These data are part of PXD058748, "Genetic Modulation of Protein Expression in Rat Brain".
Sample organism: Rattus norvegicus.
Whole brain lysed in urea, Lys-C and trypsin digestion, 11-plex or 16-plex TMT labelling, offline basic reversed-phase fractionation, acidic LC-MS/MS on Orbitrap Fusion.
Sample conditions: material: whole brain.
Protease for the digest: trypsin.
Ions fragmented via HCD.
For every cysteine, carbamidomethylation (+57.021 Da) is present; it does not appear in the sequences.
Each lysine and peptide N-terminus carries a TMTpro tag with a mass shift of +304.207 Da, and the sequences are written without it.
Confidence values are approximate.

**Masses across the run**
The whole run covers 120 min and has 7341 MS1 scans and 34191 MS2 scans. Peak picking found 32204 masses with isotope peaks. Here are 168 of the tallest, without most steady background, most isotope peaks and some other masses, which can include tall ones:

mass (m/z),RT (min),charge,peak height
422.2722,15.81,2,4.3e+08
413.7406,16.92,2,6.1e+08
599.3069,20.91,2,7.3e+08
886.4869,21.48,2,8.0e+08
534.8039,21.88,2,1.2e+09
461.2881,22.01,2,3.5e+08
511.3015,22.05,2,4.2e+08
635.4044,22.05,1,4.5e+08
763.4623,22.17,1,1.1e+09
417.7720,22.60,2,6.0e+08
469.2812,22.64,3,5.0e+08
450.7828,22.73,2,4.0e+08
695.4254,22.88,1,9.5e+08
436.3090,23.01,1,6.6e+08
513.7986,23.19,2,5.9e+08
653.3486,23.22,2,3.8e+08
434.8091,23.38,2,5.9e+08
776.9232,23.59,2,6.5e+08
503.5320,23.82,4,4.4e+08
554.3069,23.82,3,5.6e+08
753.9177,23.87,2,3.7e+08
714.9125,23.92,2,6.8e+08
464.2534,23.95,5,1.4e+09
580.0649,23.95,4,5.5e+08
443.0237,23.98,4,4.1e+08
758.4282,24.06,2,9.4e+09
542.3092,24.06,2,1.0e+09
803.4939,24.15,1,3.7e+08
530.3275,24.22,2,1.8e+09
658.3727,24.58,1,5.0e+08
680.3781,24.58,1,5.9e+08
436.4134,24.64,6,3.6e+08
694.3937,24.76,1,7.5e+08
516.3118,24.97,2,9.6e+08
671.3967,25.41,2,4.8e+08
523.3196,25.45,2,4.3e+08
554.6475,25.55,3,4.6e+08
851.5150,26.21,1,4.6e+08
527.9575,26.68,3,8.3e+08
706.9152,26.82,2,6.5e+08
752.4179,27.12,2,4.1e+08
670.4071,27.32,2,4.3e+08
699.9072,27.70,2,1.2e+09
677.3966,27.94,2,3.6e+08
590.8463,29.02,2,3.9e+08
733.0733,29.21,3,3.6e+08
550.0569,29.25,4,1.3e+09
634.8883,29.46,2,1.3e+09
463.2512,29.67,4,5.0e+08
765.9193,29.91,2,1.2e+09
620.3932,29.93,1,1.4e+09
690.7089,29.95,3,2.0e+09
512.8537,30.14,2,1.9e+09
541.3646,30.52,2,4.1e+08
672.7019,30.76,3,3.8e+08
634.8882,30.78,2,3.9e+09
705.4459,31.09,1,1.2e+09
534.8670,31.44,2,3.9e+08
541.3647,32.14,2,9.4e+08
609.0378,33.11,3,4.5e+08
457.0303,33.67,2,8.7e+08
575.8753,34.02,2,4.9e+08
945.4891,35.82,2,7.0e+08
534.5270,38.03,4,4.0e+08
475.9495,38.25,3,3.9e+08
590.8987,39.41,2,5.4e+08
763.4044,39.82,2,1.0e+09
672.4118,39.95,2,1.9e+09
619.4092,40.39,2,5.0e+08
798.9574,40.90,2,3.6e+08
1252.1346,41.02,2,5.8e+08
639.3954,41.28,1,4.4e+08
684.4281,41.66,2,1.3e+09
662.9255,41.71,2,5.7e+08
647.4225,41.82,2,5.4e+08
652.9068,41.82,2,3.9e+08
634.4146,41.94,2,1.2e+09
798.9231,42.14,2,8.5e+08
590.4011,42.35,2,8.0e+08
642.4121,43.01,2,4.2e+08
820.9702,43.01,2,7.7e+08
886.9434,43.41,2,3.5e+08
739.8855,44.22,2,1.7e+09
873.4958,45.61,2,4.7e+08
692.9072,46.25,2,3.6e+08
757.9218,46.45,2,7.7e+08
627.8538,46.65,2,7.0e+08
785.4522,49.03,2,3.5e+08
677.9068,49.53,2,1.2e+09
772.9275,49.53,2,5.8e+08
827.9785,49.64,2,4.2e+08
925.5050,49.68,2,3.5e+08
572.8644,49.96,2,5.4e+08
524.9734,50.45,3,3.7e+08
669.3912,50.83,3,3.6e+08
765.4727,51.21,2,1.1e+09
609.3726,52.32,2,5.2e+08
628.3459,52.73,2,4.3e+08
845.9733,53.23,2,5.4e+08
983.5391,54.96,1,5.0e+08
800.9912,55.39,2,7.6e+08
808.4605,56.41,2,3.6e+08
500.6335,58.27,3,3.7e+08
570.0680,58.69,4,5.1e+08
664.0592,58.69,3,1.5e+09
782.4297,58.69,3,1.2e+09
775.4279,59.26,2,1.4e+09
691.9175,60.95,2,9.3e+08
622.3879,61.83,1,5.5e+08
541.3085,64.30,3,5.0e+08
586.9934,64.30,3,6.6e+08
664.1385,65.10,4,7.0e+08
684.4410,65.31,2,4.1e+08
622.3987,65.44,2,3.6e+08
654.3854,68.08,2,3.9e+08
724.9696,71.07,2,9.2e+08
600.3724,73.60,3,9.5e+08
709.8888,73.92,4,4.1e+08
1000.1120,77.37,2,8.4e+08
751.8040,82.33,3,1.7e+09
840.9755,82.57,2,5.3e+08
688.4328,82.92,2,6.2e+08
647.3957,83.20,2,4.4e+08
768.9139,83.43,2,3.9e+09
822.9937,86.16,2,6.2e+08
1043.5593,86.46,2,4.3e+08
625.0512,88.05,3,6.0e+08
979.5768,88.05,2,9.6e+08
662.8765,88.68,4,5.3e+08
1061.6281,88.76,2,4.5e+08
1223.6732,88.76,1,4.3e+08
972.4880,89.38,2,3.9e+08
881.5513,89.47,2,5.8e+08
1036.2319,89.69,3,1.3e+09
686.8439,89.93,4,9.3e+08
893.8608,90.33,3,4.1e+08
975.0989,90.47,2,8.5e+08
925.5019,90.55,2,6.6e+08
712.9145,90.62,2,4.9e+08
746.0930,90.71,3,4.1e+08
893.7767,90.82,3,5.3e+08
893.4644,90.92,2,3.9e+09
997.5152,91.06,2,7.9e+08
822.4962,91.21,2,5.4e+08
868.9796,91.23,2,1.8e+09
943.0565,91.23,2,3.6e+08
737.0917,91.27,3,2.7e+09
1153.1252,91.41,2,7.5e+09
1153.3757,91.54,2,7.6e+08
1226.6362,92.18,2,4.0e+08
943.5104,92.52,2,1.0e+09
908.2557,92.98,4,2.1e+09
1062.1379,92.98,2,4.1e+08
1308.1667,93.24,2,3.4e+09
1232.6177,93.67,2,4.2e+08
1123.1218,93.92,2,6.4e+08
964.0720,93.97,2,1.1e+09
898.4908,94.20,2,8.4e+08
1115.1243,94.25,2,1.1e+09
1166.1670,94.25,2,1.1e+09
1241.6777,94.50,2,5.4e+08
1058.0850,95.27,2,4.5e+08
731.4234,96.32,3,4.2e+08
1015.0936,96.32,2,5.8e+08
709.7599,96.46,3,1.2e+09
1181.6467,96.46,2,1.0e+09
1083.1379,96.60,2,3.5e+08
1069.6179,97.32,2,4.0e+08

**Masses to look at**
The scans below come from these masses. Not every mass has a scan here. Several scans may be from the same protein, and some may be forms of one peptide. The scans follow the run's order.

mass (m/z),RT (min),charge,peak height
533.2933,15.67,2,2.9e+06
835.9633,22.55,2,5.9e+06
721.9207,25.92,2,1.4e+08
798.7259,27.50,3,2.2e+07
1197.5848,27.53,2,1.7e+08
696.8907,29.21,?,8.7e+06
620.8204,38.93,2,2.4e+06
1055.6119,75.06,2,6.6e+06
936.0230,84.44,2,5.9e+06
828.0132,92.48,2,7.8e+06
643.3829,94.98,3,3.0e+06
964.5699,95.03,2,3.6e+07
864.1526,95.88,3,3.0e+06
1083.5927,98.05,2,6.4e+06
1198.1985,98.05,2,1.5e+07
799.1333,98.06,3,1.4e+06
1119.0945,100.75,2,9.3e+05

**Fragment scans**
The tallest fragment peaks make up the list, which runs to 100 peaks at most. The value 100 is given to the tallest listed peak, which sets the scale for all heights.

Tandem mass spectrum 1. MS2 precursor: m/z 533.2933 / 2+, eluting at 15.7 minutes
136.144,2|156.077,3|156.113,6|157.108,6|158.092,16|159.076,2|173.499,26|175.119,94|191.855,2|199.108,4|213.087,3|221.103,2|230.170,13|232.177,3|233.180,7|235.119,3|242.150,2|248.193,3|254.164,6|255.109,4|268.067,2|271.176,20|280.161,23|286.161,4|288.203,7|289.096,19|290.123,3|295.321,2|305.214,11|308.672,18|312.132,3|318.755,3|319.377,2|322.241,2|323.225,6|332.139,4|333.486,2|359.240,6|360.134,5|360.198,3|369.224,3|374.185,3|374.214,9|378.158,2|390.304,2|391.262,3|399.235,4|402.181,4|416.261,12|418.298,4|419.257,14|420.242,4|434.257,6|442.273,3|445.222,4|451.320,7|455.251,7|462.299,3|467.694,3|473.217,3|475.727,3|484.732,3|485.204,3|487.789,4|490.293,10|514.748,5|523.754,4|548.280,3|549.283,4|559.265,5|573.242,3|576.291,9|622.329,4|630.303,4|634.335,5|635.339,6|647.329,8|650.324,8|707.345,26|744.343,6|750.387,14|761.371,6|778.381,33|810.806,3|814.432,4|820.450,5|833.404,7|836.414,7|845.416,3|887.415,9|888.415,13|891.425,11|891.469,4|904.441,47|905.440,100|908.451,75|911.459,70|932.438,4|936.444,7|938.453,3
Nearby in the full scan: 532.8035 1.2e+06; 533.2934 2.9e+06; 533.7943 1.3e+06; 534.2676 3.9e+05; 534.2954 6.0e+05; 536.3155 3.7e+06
Suggested sequence: NACGALR
Estimated probability: 0.99
Assignments: y1-H2O (157.108), y1-NH3 (158.092), y1 (175.119), int(GAL) (242.150), y2-NH3 (271.176), y2 (288.203), int(ACG) (289.096), cleaved tag (305.214), y3 (359.240), int(ACGA) (360.134), a1 (391.262), y4-NH3 (399.235), int(CGAL) (402.181), y4 (416.261), b1 (419.257), a2 (462.299), b2 (490.293), y5-NH3 (559.265), y5 (576.291), a3 (622.329), y6-NH3 (630.303), y6 (647.329), b3 (650.324), b4 (707.345), a5 (750.387), b5 (778.381), b6 (891.469)

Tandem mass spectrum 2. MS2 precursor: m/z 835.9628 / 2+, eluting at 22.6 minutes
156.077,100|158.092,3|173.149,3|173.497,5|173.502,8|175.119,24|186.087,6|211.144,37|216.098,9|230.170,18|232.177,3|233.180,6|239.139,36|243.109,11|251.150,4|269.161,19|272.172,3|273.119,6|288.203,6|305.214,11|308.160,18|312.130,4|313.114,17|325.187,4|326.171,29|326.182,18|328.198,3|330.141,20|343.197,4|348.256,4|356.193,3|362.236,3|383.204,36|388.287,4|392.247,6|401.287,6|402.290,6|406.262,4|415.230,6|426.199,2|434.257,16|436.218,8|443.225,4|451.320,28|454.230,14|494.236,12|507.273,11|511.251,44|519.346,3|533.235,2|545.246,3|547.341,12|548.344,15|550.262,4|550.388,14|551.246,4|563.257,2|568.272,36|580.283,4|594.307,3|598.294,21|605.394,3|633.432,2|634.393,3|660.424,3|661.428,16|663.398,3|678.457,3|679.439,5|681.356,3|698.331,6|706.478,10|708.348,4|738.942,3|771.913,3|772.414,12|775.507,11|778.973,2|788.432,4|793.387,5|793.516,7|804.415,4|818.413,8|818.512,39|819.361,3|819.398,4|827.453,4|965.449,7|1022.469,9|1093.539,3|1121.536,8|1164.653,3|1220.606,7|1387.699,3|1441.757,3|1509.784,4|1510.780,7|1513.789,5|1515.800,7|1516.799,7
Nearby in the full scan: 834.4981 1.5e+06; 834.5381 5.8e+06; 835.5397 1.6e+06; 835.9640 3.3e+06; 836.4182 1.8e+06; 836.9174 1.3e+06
Suggested sequence: SDSNEQGVVK
Estimated probability: 0.90
Assignments: cleaved tag (305.214), b1 (392.247), y1 (451.320), b2 (507.273), y2 (550.388), b3 (594.307), y4 (706.478), b4 (708.348), precursor-NH3^2 (827.453), b6 (965.449), b7 (1022.469), a8 (1093.539), b8 (1121.536), y8 (1164.653), b9 (1220.606)

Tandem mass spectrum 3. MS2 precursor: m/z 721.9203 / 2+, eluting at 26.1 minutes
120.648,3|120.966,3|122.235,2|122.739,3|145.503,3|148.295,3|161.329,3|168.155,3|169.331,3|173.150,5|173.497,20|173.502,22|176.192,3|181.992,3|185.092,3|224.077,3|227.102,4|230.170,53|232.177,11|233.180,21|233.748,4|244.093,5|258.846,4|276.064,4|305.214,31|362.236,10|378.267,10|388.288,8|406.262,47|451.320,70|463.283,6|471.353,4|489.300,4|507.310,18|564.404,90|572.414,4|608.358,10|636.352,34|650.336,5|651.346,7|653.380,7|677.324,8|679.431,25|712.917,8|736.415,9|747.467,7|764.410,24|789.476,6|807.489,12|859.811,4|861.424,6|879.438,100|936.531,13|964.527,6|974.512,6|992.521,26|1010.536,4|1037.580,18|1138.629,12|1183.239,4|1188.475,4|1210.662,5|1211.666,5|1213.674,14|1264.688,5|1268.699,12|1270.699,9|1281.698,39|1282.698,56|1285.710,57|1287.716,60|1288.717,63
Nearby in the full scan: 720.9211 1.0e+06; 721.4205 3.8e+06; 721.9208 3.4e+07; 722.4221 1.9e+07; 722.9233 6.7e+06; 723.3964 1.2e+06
Suggested sequence: TTEQDLK
Estimated probability: 0.99
Assignments: int(QD) (244.093), cleaved tag (305.214), a1 (378.267), b1 (406.262), y1 (451.320), b2-H2O (489.300), b2 (507.310), y2 (564.404), a3 (608.358), b3 (636.352), y3 (679.431), precursor-H2O^2 (712.917), a4 (736.415), b4 (764.410), y4-H2O (789.476), y4 (807.489), b5-H2O (861.424), b5 (879.438), y5 (936.531), a6 (964.527), b6-H2O (974.512), b6 (992.521), y6 (1037.580)

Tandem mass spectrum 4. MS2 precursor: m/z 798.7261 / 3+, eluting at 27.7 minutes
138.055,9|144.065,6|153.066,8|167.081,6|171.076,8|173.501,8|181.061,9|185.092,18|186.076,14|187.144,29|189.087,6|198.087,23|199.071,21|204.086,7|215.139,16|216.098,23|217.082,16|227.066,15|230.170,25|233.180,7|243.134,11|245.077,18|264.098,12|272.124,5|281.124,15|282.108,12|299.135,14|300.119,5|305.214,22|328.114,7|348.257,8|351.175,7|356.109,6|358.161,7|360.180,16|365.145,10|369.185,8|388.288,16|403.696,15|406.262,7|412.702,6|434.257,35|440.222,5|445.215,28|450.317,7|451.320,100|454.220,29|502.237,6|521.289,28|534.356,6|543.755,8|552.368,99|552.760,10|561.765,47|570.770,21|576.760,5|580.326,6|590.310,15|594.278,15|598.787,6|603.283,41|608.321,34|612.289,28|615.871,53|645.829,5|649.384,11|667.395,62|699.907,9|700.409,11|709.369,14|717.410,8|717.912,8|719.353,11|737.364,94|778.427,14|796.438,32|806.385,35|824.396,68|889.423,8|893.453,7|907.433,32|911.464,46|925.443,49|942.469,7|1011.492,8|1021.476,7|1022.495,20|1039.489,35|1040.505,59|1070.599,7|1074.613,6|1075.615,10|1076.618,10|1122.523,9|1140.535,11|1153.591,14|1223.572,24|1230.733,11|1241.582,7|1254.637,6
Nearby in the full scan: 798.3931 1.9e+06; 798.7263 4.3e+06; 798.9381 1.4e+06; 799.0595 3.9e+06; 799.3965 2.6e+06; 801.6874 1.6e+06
Suggested sequence: ESSESTNTTIEDEDTK
Estimated probability: 0.99
Assignments: int(ST-H2O) (171.076), int(TI-CO) (187.144), int(ST) (189.087), int(TN-H2O) (198.087), int(SE-H2O) (199.071), int(TI) (215.139), int(TN) (216.098), int(SE) (217.082), int(ED-H2O) (227.066), int(IE) (243.134), int(ED) (245.077), cleaved tag (305.214), int(IED) (358.161), a1 (406.262), b1 (434.257), y1 (451.320), b2 (521.289), y2-H2O (534.356), y2 (552.368), a3 (580.326), b3-H2O (590.310), b3 (608.321), y3-H2O (649.384), y3 (667.395), a4 (709.369), b4-H2O (719.353), b4 (737.364), y4-H2O (778.427), y4 (796.438), b5-H2O (806.385), b5 (824.396), y5-H2O (893.453), b6-H2O (907.433), y5 (911.464), b6 (925.443), a7 (1011.492), b7-H2O (1021.476), y6-H2O (1022.495), b7 (1039.489), y6 (1040.505), b8-H2O (1122.523), b8 (1140.535), y7 (1153.591), b9-H2O (1223.572), b9 (1241.582), y8 (1254.637)

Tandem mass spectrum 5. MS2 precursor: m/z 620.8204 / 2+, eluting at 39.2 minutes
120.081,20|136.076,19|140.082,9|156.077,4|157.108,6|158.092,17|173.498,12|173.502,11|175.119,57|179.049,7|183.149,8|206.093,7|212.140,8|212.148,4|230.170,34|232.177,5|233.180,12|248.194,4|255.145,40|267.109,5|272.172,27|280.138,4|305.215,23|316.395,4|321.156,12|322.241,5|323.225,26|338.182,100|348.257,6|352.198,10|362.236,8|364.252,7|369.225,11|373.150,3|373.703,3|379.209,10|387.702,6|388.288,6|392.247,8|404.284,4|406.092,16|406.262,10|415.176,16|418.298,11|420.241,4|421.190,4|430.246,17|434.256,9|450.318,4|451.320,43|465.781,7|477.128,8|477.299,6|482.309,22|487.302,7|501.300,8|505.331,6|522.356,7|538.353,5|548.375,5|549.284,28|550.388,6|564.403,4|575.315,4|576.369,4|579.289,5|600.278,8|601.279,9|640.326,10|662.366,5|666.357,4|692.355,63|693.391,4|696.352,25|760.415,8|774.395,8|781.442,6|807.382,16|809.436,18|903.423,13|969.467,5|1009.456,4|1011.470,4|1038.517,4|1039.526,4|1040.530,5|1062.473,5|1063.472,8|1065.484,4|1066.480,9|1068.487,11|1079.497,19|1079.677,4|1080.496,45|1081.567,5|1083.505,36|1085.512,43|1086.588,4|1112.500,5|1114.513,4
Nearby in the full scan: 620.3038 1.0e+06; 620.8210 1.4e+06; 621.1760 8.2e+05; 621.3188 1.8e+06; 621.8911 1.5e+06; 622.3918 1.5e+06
Suggested sequence: EDFICPR
Estimated probability: 0.98
Assignments: imm(F) (120.081), y1-H2O (157.108), y1-NH3 (158.092), y1 (175.119), y2-NH3 (255.145), y2 (272.172), cleaved tag (305.215), a1 (406.262), y3-NH3 (415.176), int(FIC) (421.190), b1 (434.256), b2 (549.284), y5 (692.355), b3 (696.352), a4 (781.442), y6 (807.382), b4 (809.436), b5 (969.467)

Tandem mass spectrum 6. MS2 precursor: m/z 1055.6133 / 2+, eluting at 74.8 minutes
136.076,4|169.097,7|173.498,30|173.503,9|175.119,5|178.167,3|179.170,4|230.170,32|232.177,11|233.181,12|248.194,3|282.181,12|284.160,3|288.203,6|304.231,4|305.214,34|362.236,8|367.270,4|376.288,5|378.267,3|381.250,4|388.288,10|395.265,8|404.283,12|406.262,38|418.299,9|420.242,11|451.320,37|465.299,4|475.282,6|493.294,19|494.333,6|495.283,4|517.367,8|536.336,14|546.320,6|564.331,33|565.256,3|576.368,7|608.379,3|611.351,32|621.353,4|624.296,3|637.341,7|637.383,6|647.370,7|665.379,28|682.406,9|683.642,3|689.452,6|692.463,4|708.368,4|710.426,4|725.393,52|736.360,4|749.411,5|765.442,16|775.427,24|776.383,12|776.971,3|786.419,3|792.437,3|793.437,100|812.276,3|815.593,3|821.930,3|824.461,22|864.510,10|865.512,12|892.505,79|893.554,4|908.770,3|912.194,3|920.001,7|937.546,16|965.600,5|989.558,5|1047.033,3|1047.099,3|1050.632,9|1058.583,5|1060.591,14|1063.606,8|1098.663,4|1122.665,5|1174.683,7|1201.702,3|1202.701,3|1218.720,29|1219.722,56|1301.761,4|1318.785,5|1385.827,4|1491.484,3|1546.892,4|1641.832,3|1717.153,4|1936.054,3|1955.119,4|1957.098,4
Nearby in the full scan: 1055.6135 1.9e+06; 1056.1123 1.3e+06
Suggested sequence: TSATQVPALLVNCK
Estimated probability: 0.99
Assignments: int(PA) (169.097), int(PAL) (282.181), cleaved tag (305.214), a1 (378.267), int(VPAL) (381.250), int(PALL) (395.265), b1 (406.262), y1 (451.320), a2 (465.299), b2-H2O (475.282), b2 (493.294), int(PALLV) (494.333), a3 (536.336), b3-H2O (546.320), b3 (564.331), int(PALLVN) (608.379), y2 (611.351), a4 (637.383), b4-H2O (647.370), b4 (665.379), y3-NH3 (708.368), y3 (725.393), y11-NH3^2 (765.442), b5-H2O (775.427), b5 (793.437), y4 (824.461), a6 (864.510), b6 (892.505), y5 (937.546), b7 (989.558), precursor-NH3^2 (1047.099), y6 (1050.632), b8 (1060.591), y8-NH3 (1201.702), y8-NH3 M+1 (1202.701), y8 (1218.720), b11 (1385.827), y11 (1546.892)

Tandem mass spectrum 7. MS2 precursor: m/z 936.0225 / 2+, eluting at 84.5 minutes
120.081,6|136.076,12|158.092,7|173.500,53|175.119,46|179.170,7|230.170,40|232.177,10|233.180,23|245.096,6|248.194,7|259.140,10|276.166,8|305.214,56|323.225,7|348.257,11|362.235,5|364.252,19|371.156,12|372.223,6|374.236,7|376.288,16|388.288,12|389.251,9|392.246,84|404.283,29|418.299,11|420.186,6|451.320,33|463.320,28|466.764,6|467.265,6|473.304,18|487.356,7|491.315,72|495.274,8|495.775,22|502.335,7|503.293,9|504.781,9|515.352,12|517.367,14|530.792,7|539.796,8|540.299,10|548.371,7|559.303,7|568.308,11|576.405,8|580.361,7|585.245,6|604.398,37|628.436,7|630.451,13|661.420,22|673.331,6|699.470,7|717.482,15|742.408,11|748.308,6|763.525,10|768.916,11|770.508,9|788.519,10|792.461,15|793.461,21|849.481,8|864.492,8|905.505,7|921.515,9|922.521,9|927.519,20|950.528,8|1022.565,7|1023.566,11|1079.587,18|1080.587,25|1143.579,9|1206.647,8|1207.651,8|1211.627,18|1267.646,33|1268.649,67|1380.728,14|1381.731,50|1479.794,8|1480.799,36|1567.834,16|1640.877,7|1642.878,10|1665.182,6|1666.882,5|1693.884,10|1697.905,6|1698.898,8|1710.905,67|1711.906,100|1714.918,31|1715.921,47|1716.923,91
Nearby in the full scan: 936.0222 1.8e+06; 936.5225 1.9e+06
Suggested sequence: SVIGMGTGAGAYILTR
Estimated probability: 0.99
Assignments: imm(Y) (136.076), y1-NH3 (158.092), y1 (175.119), y2-NH3 (259.140), y2 (276.166), cleaved tag (305.214), a1 (364.252), y3-NH3 (372.223), y3 (389.251), b1 (392.246), a2 (463.320), b2-H2O (473.304), b2 (491.315), y4 (502.335), y11^2 (540.299), a3 (576.405), b3 (604.398), b4 (661.420), b5 (792.461), y7 (793.461), b6 (849.481), y8 (864.492), y9 (921.515), y9 M+1 (922.521), b7 (950.528), y10 (1022.565), y11 (1079.587), b11 (1206.647), b11 M+1 (1207.651), y13 (1267.646), y14 (1380.728), y15 (1479.794)

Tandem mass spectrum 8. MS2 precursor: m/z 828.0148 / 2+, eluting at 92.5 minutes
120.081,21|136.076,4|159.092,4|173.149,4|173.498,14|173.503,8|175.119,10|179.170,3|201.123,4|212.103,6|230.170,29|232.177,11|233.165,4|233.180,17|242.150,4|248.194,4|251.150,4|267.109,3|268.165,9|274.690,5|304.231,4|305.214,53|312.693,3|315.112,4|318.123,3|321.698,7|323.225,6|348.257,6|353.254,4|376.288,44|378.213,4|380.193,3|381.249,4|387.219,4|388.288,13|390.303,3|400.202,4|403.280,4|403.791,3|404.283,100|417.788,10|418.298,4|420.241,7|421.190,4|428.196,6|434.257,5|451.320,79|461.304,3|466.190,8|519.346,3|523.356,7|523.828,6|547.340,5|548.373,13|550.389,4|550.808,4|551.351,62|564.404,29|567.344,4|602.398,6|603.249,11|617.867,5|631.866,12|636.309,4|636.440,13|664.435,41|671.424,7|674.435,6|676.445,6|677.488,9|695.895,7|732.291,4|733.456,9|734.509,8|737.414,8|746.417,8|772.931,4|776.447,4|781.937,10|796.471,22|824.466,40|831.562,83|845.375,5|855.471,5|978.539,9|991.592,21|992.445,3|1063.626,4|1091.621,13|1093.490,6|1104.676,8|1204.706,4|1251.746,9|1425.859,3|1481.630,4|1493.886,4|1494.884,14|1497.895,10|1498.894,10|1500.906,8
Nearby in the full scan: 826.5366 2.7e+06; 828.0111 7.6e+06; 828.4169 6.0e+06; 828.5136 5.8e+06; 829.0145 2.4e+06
Suggested sequence: VFLCPGLLK
Estimated probability: 0.99
Assignments: imm(F) (120.081), int(PGL) (268.165), cleaved tag (305.214), int(CPG) (315.112), a1 (376.288), int(PGLL) (381.249), b1 (404.283), int(FLC) (421.190), int(LCPG) (428.196), y1 (451.320), a2 (523.356), b2 (551.351), y2 (564.404), y8-NH3^2 (617.867), a3 (636.440), b3 (664.435), y3 (677.488), y4 (734.509), a4 (796.471), b4 (824.466), y5 (831.562), b6 (978.539), y6 (991.592), a7 (1063.626), b7 (1091.621), y7 (1104.676), b8 (1204.706), y8 (1251.746)

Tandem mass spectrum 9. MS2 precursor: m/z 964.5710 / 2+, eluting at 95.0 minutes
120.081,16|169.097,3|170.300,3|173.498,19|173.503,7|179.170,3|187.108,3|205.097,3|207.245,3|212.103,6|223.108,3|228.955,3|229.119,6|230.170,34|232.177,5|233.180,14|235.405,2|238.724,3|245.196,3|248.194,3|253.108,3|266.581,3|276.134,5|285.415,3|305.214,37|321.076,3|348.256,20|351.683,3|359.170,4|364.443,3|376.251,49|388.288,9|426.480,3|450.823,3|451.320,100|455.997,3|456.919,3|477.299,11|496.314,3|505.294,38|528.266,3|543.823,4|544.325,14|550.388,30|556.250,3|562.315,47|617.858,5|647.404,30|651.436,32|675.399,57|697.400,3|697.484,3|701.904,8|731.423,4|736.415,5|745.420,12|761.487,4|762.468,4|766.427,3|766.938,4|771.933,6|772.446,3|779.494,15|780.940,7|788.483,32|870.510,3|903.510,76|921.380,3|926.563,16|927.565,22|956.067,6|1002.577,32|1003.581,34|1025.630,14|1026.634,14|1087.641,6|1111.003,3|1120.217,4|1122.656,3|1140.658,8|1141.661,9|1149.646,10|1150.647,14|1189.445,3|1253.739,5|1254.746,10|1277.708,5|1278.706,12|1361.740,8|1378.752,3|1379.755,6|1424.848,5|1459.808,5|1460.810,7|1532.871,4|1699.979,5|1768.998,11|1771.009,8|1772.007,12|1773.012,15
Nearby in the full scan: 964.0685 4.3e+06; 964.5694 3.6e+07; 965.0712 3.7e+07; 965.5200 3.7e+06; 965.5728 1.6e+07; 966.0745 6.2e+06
Suggested sequence: AEGILDVFQTVK
Estimated probability: 0.99
Assignments: imm(F) (120.081), int(LD) (229.119), int(FQ) (276.134), cleaved tag (305.214), a1 (348.256), b1 (376.251), y1 (451.320), a2 (477.299), b2 (505.294), y2 (550.388), b3 (562.315), a4 (647.404), y3 (651.436), b4 (675.399), y4-H2O (761.487), y4-NH3 (762.468), y4 (779.494), b5 (788.483), b6 (903.510), y5 (926.563), b7 (1002.577), b7 M+1 (1003.581), y6 (1025.630), y6 M+1 (1026.634), y7-H2O (1122.656), y7 (1140.658), y7 M+1 (1141.661), b8 (1149.646), b8 M+1 (1150.647), y8 (1253.739), b9 (1277.708), b10 (1378.752), b10 M+1 (1379.755), b11-H2O (1459.808), b11-H2O M+1 (1460.810)

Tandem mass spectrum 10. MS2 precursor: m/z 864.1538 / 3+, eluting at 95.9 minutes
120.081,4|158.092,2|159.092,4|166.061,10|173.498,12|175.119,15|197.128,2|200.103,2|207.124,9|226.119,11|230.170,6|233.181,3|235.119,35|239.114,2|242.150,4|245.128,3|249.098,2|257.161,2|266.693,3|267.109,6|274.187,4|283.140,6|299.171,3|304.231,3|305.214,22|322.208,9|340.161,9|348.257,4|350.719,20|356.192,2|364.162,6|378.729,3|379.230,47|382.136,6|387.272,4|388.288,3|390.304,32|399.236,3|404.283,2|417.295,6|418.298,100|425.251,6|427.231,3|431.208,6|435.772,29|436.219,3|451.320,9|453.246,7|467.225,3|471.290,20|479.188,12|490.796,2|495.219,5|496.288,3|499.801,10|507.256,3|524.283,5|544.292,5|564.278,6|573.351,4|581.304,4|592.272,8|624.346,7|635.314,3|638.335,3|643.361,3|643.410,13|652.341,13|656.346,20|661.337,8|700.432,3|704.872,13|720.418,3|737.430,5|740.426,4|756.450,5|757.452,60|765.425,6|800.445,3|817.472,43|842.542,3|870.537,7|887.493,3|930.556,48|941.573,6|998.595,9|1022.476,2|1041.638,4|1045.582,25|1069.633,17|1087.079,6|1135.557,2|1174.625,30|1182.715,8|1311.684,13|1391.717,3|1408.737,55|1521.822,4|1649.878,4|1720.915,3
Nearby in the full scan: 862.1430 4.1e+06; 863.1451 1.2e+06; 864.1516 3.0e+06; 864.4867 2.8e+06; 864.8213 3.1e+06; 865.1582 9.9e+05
Suggested sequence: IPQGGLAGALPHEDLPFWLVR
Estimated probability: 0.99
Assignments: imm(F) (120.081), y1-NH3 (158.092), imm(W) (159.092), y1 (175.119), int(AGA) (200.103), int(PH-CO) (207.124), int(PQ) (226.119), int(PH) (235.119), int(HE-CO) (239.114), int(GLA) (242.150), int(PF) (245.128), int(HE-H2O) (249.098), y2-NH3 (257.161), int(HE) (267.109), y2 (274.187), int(PQG) (283.140), int(GGLA) (299.171), cleaved tag (305.214), int(PQGG) (340.161), int(QGGL) (356.192), int(PHE) (364.162), int(HED) (382.136), y3 (387.272), a1 (390.304), int(WLV) (399.236), b1 (418.298), int(PFW) (431.208), int(PQGGL) (453.246), int(PHED) (479.188), int(HEDL) (495.219), int(PQGGLA) (524.283), int(LPFW) (544.292), y4 (573.351), int(PHEDL) (592.272), int(PFWLV) (643.361), b3 (643.410), y10^2 (656.346), b4 (700.432), y11^2 (704.872), y5 (720.418), b5-NH3 (740.426), b5 (757.452), y6-NH3 (800.445), y6 (817.472), a6 (842.542), b6 (870.537), b15^2 (887.493), y7 (930.556), b7 (941.573), b8 (998.595), a9 (1041.638), y8 (1045.582), b9 (1069.633), y20^2 (1087.079), y9 (1174.625), b10 (1182.715), y10 (1311.684), y11-NH3 (1391.717), y11 (1408.737), y12 (1521.822), y14 (1649.878), y15 (1720.915)

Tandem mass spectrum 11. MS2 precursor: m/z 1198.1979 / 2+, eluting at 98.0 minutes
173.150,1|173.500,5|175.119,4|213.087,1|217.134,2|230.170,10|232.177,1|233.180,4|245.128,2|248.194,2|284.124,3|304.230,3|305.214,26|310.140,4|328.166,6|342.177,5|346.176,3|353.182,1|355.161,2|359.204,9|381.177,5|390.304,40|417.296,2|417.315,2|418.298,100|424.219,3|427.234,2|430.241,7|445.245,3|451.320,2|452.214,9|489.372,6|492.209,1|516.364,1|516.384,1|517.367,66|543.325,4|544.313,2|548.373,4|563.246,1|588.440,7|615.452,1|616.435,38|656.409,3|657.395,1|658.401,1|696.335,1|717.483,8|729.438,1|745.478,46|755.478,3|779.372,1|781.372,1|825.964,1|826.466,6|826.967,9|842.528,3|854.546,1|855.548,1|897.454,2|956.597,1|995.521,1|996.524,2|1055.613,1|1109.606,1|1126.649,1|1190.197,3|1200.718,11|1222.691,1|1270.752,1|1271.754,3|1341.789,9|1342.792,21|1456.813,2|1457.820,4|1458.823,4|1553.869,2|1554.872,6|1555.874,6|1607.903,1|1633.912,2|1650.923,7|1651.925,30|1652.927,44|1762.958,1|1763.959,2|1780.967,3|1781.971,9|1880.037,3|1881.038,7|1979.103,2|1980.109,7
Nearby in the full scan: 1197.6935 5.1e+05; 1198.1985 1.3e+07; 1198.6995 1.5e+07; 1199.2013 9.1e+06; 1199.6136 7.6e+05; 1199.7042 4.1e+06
Suggested sequence: IVVEPPDAAPFTVVLLAPSR
Estimated probability: 0.99
Assignments: y1 (175.119), int(PD) (213.087), int(PF-CO) (217.134), int(PF) (245.128), int(PDA) (284.124), cleaved tag (305.214), int(PPD) (310.140), int(PFT-H2O) (328.166), y3-NH3 (342.177), int(PFT) (346.176), int(PDAA) (355.161), y3 (359.204), int(PPDA) (381.177), a1 (390.304), b1 (418.298), y4 (430.241), int(PFTV) (445.245), int(PPDAA) (452.214), a2 (489.372), b2 (517.367), y5 (543.325), int(PFTVV) (544.313), a3 (588.440), b3 (616.435), y6 (656.409), int(PFTVVL) (657.395), a4 (717.483), b4 (745.478), y7 (755.478), y16^2 (825.964), b5 (842.528), y8 (854.546), y8 M+1 (855.548), y12 (1270.752), y13 (1341.789), y14 (1456.813), y15 (1553.869), y16 (1650.923)

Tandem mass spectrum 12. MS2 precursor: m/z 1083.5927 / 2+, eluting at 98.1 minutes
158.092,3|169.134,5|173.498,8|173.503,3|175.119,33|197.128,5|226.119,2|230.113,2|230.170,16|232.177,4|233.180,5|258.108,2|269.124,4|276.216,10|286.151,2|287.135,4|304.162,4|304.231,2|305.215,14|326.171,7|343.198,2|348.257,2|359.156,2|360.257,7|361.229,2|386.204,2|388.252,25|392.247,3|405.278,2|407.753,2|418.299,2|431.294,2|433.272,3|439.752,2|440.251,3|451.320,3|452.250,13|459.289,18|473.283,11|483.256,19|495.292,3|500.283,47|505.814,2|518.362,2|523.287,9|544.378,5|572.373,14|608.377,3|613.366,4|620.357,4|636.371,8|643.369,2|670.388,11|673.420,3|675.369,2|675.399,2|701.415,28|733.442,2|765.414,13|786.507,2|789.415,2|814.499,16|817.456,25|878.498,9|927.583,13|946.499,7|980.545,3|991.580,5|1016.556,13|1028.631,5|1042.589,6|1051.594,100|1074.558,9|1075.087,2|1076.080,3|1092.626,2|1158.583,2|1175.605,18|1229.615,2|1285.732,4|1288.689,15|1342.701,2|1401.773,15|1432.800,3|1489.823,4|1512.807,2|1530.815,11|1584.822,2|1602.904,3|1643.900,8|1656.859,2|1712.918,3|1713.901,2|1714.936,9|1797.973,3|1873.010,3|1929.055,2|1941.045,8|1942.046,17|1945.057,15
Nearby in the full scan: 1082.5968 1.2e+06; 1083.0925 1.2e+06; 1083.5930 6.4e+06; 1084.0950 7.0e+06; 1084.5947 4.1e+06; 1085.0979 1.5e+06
Suggested sequence: M(ox)ALELLTQEFGIPVER
Estimated probability: 0.99
Assignments: y1-NH3 (158.092), y1 (175.119), y2-H2O (286.151), y2-NH3 (287.135), y2 (304.162), cleaved tag (305.215), int(PVE) (326.171), int(LTQ) (343.198), int(TQE) (359.156), y3-NH3 (386.204), b1 (452.250), b2-CH4SO (459.289), y4-NH3 (483.256), a2 (495.292), y4 (500.283), b2 (523.287), b3-CH4SO (572.373), a3 (608.377), y5 (613.366), b3 (636.371), y6 (670.388), b4-CH4SO (701.415), b4 (765.414), b5-CH4SO (814.499), y7 (817.456), b5 (878.498), b6-CH4SO (927.583), y8 (946.499), b6 (991.580), b7-CH4SO (1028.631), precursor-CH4SO^2 (1051.594), y9 (1074.558), precursor-NH3^2 (1075.087), b7 (1092.626), y10-NH3 (1158.583), y10 (1175.605), b9-CH4SO (1285.732), y11 (1288.689), y12 (1401.773), b10-CH4SO (1432.800), b11-CH4SO (1489.823), y13-H2O (1512.807), y13 (1530.815), b12-CH4SO (1602.904), y14 (1643.900), y15 (1714.936)

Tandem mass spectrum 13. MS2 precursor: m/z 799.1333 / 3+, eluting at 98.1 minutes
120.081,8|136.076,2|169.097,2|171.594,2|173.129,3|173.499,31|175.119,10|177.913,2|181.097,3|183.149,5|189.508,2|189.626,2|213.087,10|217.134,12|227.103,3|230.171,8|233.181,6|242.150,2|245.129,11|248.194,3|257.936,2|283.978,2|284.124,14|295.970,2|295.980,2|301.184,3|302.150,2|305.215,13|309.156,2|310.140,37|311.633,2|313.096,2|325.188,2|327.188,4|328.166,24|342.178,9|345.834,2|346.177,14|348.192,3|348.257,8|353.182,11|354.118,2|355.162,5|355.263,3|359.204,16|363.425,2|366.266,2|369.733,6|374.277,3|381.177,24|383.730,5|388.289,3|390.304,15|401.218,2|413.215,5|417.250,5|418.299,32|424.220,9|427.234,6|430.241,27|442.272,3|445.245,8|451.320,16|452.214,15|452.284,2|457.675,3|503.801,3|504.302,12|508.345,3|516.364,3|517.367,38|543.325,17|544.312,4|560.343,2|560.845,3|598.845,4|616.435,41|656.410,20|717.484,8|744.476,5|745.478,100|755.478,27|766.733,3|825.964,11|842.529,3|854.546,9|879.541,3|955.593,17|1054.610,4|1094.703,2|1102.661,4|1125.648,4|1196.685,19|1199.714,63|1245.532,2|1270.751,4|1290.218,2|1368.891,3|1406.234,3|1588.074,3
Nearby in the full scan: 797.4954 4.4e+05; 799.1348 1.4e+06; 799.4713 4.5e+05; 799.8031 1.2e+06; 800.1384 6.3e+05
Same neutral mass as scan 11, at another charge and at about the same time. The peaks in common include that scan's y3, y4, y5, y6, y7, y8, y12 and y16^2.
Suggested sequence: IVVEPPDAAPFTVVLLAPSR
Estimated probability: 0.99
Assignments: imm(F) (120.081), int(AP) (169.097), y3-NH3^2 (171.594), y1 (175.119), int(PD) (213.087), int(PF-CO) (217.134), int(EP) (227.103), int(PF) (245.129), int(PDA) (284.124), cleaved tag (305.215), int(PPD) (310.140), int(PFT-H2O) (328.166), y3-NH3 (342.178), int(PFT) (346.177), int(FTV) (348.192), int(PDAA) (355.162), y3 (359.204), y7-NH3^2 (369.733), int(PPDA) (381.177), a1 (390.304), y4-NH3 (413.215), b1 (418.299), y4 (430.241), int(PFTV) (445.245), int(PPDAA) (452.214), b2 (517.367), y5 (543.325), int(PFTVV) (544.312), b3 (616.435), y6 (656.410), a4 (717.484), b4 (745.478), y7 (755.478), y16^2 (825.964), b5 (842.529), y8 (854.546), y9 (955.593), b7 (1054.610), y10 (1102.661), b8 (1125.648), b9 (1196.685), y11 (1199.714), y12 (1270.751)

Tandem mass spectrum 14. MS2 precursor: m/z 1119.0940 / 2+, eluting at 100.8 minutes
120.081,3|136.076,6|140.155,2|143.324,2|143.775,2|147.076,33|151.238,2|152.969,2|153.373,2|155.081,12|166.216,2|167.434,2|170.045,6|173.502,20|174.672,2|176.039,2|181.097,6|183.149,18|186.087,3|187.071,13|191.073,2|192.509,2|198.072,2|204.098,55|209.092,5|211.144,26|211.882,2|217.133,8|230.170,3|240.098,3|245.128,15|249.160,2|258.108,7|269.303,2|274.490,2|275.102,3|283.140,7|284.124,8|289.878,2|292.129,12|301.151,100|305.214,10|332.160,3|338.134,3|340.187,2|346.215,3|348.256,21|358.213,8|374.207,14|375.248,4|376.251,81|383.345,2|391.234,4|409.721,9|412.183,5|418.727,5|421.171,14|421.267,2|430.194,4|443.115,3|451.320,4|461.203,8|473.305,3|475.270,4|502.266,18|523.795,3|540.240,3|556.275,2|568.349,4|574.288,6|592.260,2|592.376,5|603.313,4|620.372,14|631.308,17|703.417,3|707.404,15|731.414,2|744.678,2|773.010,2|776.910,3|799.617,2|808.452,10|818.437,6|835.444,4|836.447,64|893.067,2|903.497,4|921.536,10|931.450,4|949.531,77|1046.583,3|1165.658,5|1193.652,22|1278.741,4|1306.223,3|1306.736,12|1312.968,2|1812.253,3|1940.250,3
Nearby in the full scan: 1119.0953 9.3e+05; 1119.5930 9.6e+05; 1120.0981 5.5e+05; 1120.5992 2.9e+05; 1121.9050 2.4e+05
Suggested sequence: APFSELPFLPLYQEPGQ
Estimated probability: 0.99
Assignments: imm(F) (120.081), imm(Y) (136.076), y1 (147.076), int(PG) (155.081), int(LP-CO) (183.149), y2-H2O (186.087), y2-NH3 (187.071), y2 (204.098), int(LP) (211.144), int(PF-CO) (217.133), int(QE-H2O) (240.098), int(PF) (245.128), int(QE) (258.108), y3-H2O (283.140), y3-NH3 (284.124), int(YQ) (292.129), y3 (301.151), cleaved tag (305.214), int(PFS) (332.160), int(ELP) (340.187), a1 (348.256), int(LPF) (358.213), int(PLY) (374.207), b1 (376.251), y4-H2O (412.183), int(YQE) (421.171), y4 (430.194), int(PFSE) (461.203), b2 (473.305), int(PLYQ) (502.266), y5-H2O (540.240), int(PFLPL) (568.349), int(PFSEL) (574.288), a3 (592.376), b3 (620.372), int(PLYQE) (631.308), b4 (707.404), int(PFLPLY) (731.414), a5 (808.452), b5-H2O (818.437), b5 (836.447), a6 (921.536), y8 (931.450), b6 (949.531), b7 (1046.583), a8 (1165.658), b8 (1193.652), a9 (1278.741), b9 (1306.736)

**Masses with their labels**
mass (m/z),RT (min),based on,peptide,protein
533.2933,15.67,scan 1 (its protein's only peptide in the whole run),NACGALR,Pkp4 (rests on one peptide)
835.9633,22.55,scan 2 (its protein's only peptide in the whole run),SDSNEQGVVK,Tmx4 (rests on one peptide)
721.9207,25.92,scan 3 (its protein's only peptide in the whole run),TTEQDLK,Tardbp (rests on one peptide)
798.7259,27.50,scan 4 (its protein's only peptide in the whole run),ESSESTNTTIEDEDTK,Camk2a (rests on one peptide)
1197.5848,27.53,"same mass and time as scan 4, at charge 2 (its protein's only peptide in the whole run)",ESSESTNTTIEDEDTK,Camk2a (rests on one peptide)
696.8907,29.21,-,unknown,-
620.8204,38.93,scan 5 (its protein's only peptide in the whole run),EDFICPR,Sanbr (rests on one peptide)
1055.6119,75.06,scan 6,TSATQVPALLVNCK,Nrip2
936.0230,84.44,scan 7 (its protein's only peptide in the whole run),SVIGMGTGAGAYILTR,Ndrg1 (rests on one peptide)
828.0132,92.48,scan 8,VFLCPGLLK,Adgrl3
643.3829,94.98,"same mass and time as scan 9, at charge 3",AEGILDVFQTVK,Ptpra
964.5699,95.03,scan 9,AEGILDVFQTVK,Ptpra
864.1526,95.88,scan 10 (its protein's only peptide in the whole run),IPQGGLAGALPHEDLPFWLVR,Lmf2 (rests on one peptide)
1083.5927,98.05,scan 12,M(ox)ALELLTQEFGIPVER,Aars1
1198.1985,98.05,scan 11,IVVEPPDAAPFTVVLLAPSR,Rasgrf2
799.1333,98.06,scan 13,IVVEPPDAAPFTVVLLAPSR,Rasgrf2
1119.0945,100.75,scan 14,APFSELPFLPLYQEPGQ,Nrip2

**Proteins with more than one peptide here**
- Scans 6 and 14: 2 peptides of Nuclear receptor interacting protein 2 (Nrip2, A0A8I6APM8). These scans cover residues 100-113 and 213-229 of its 229 residues.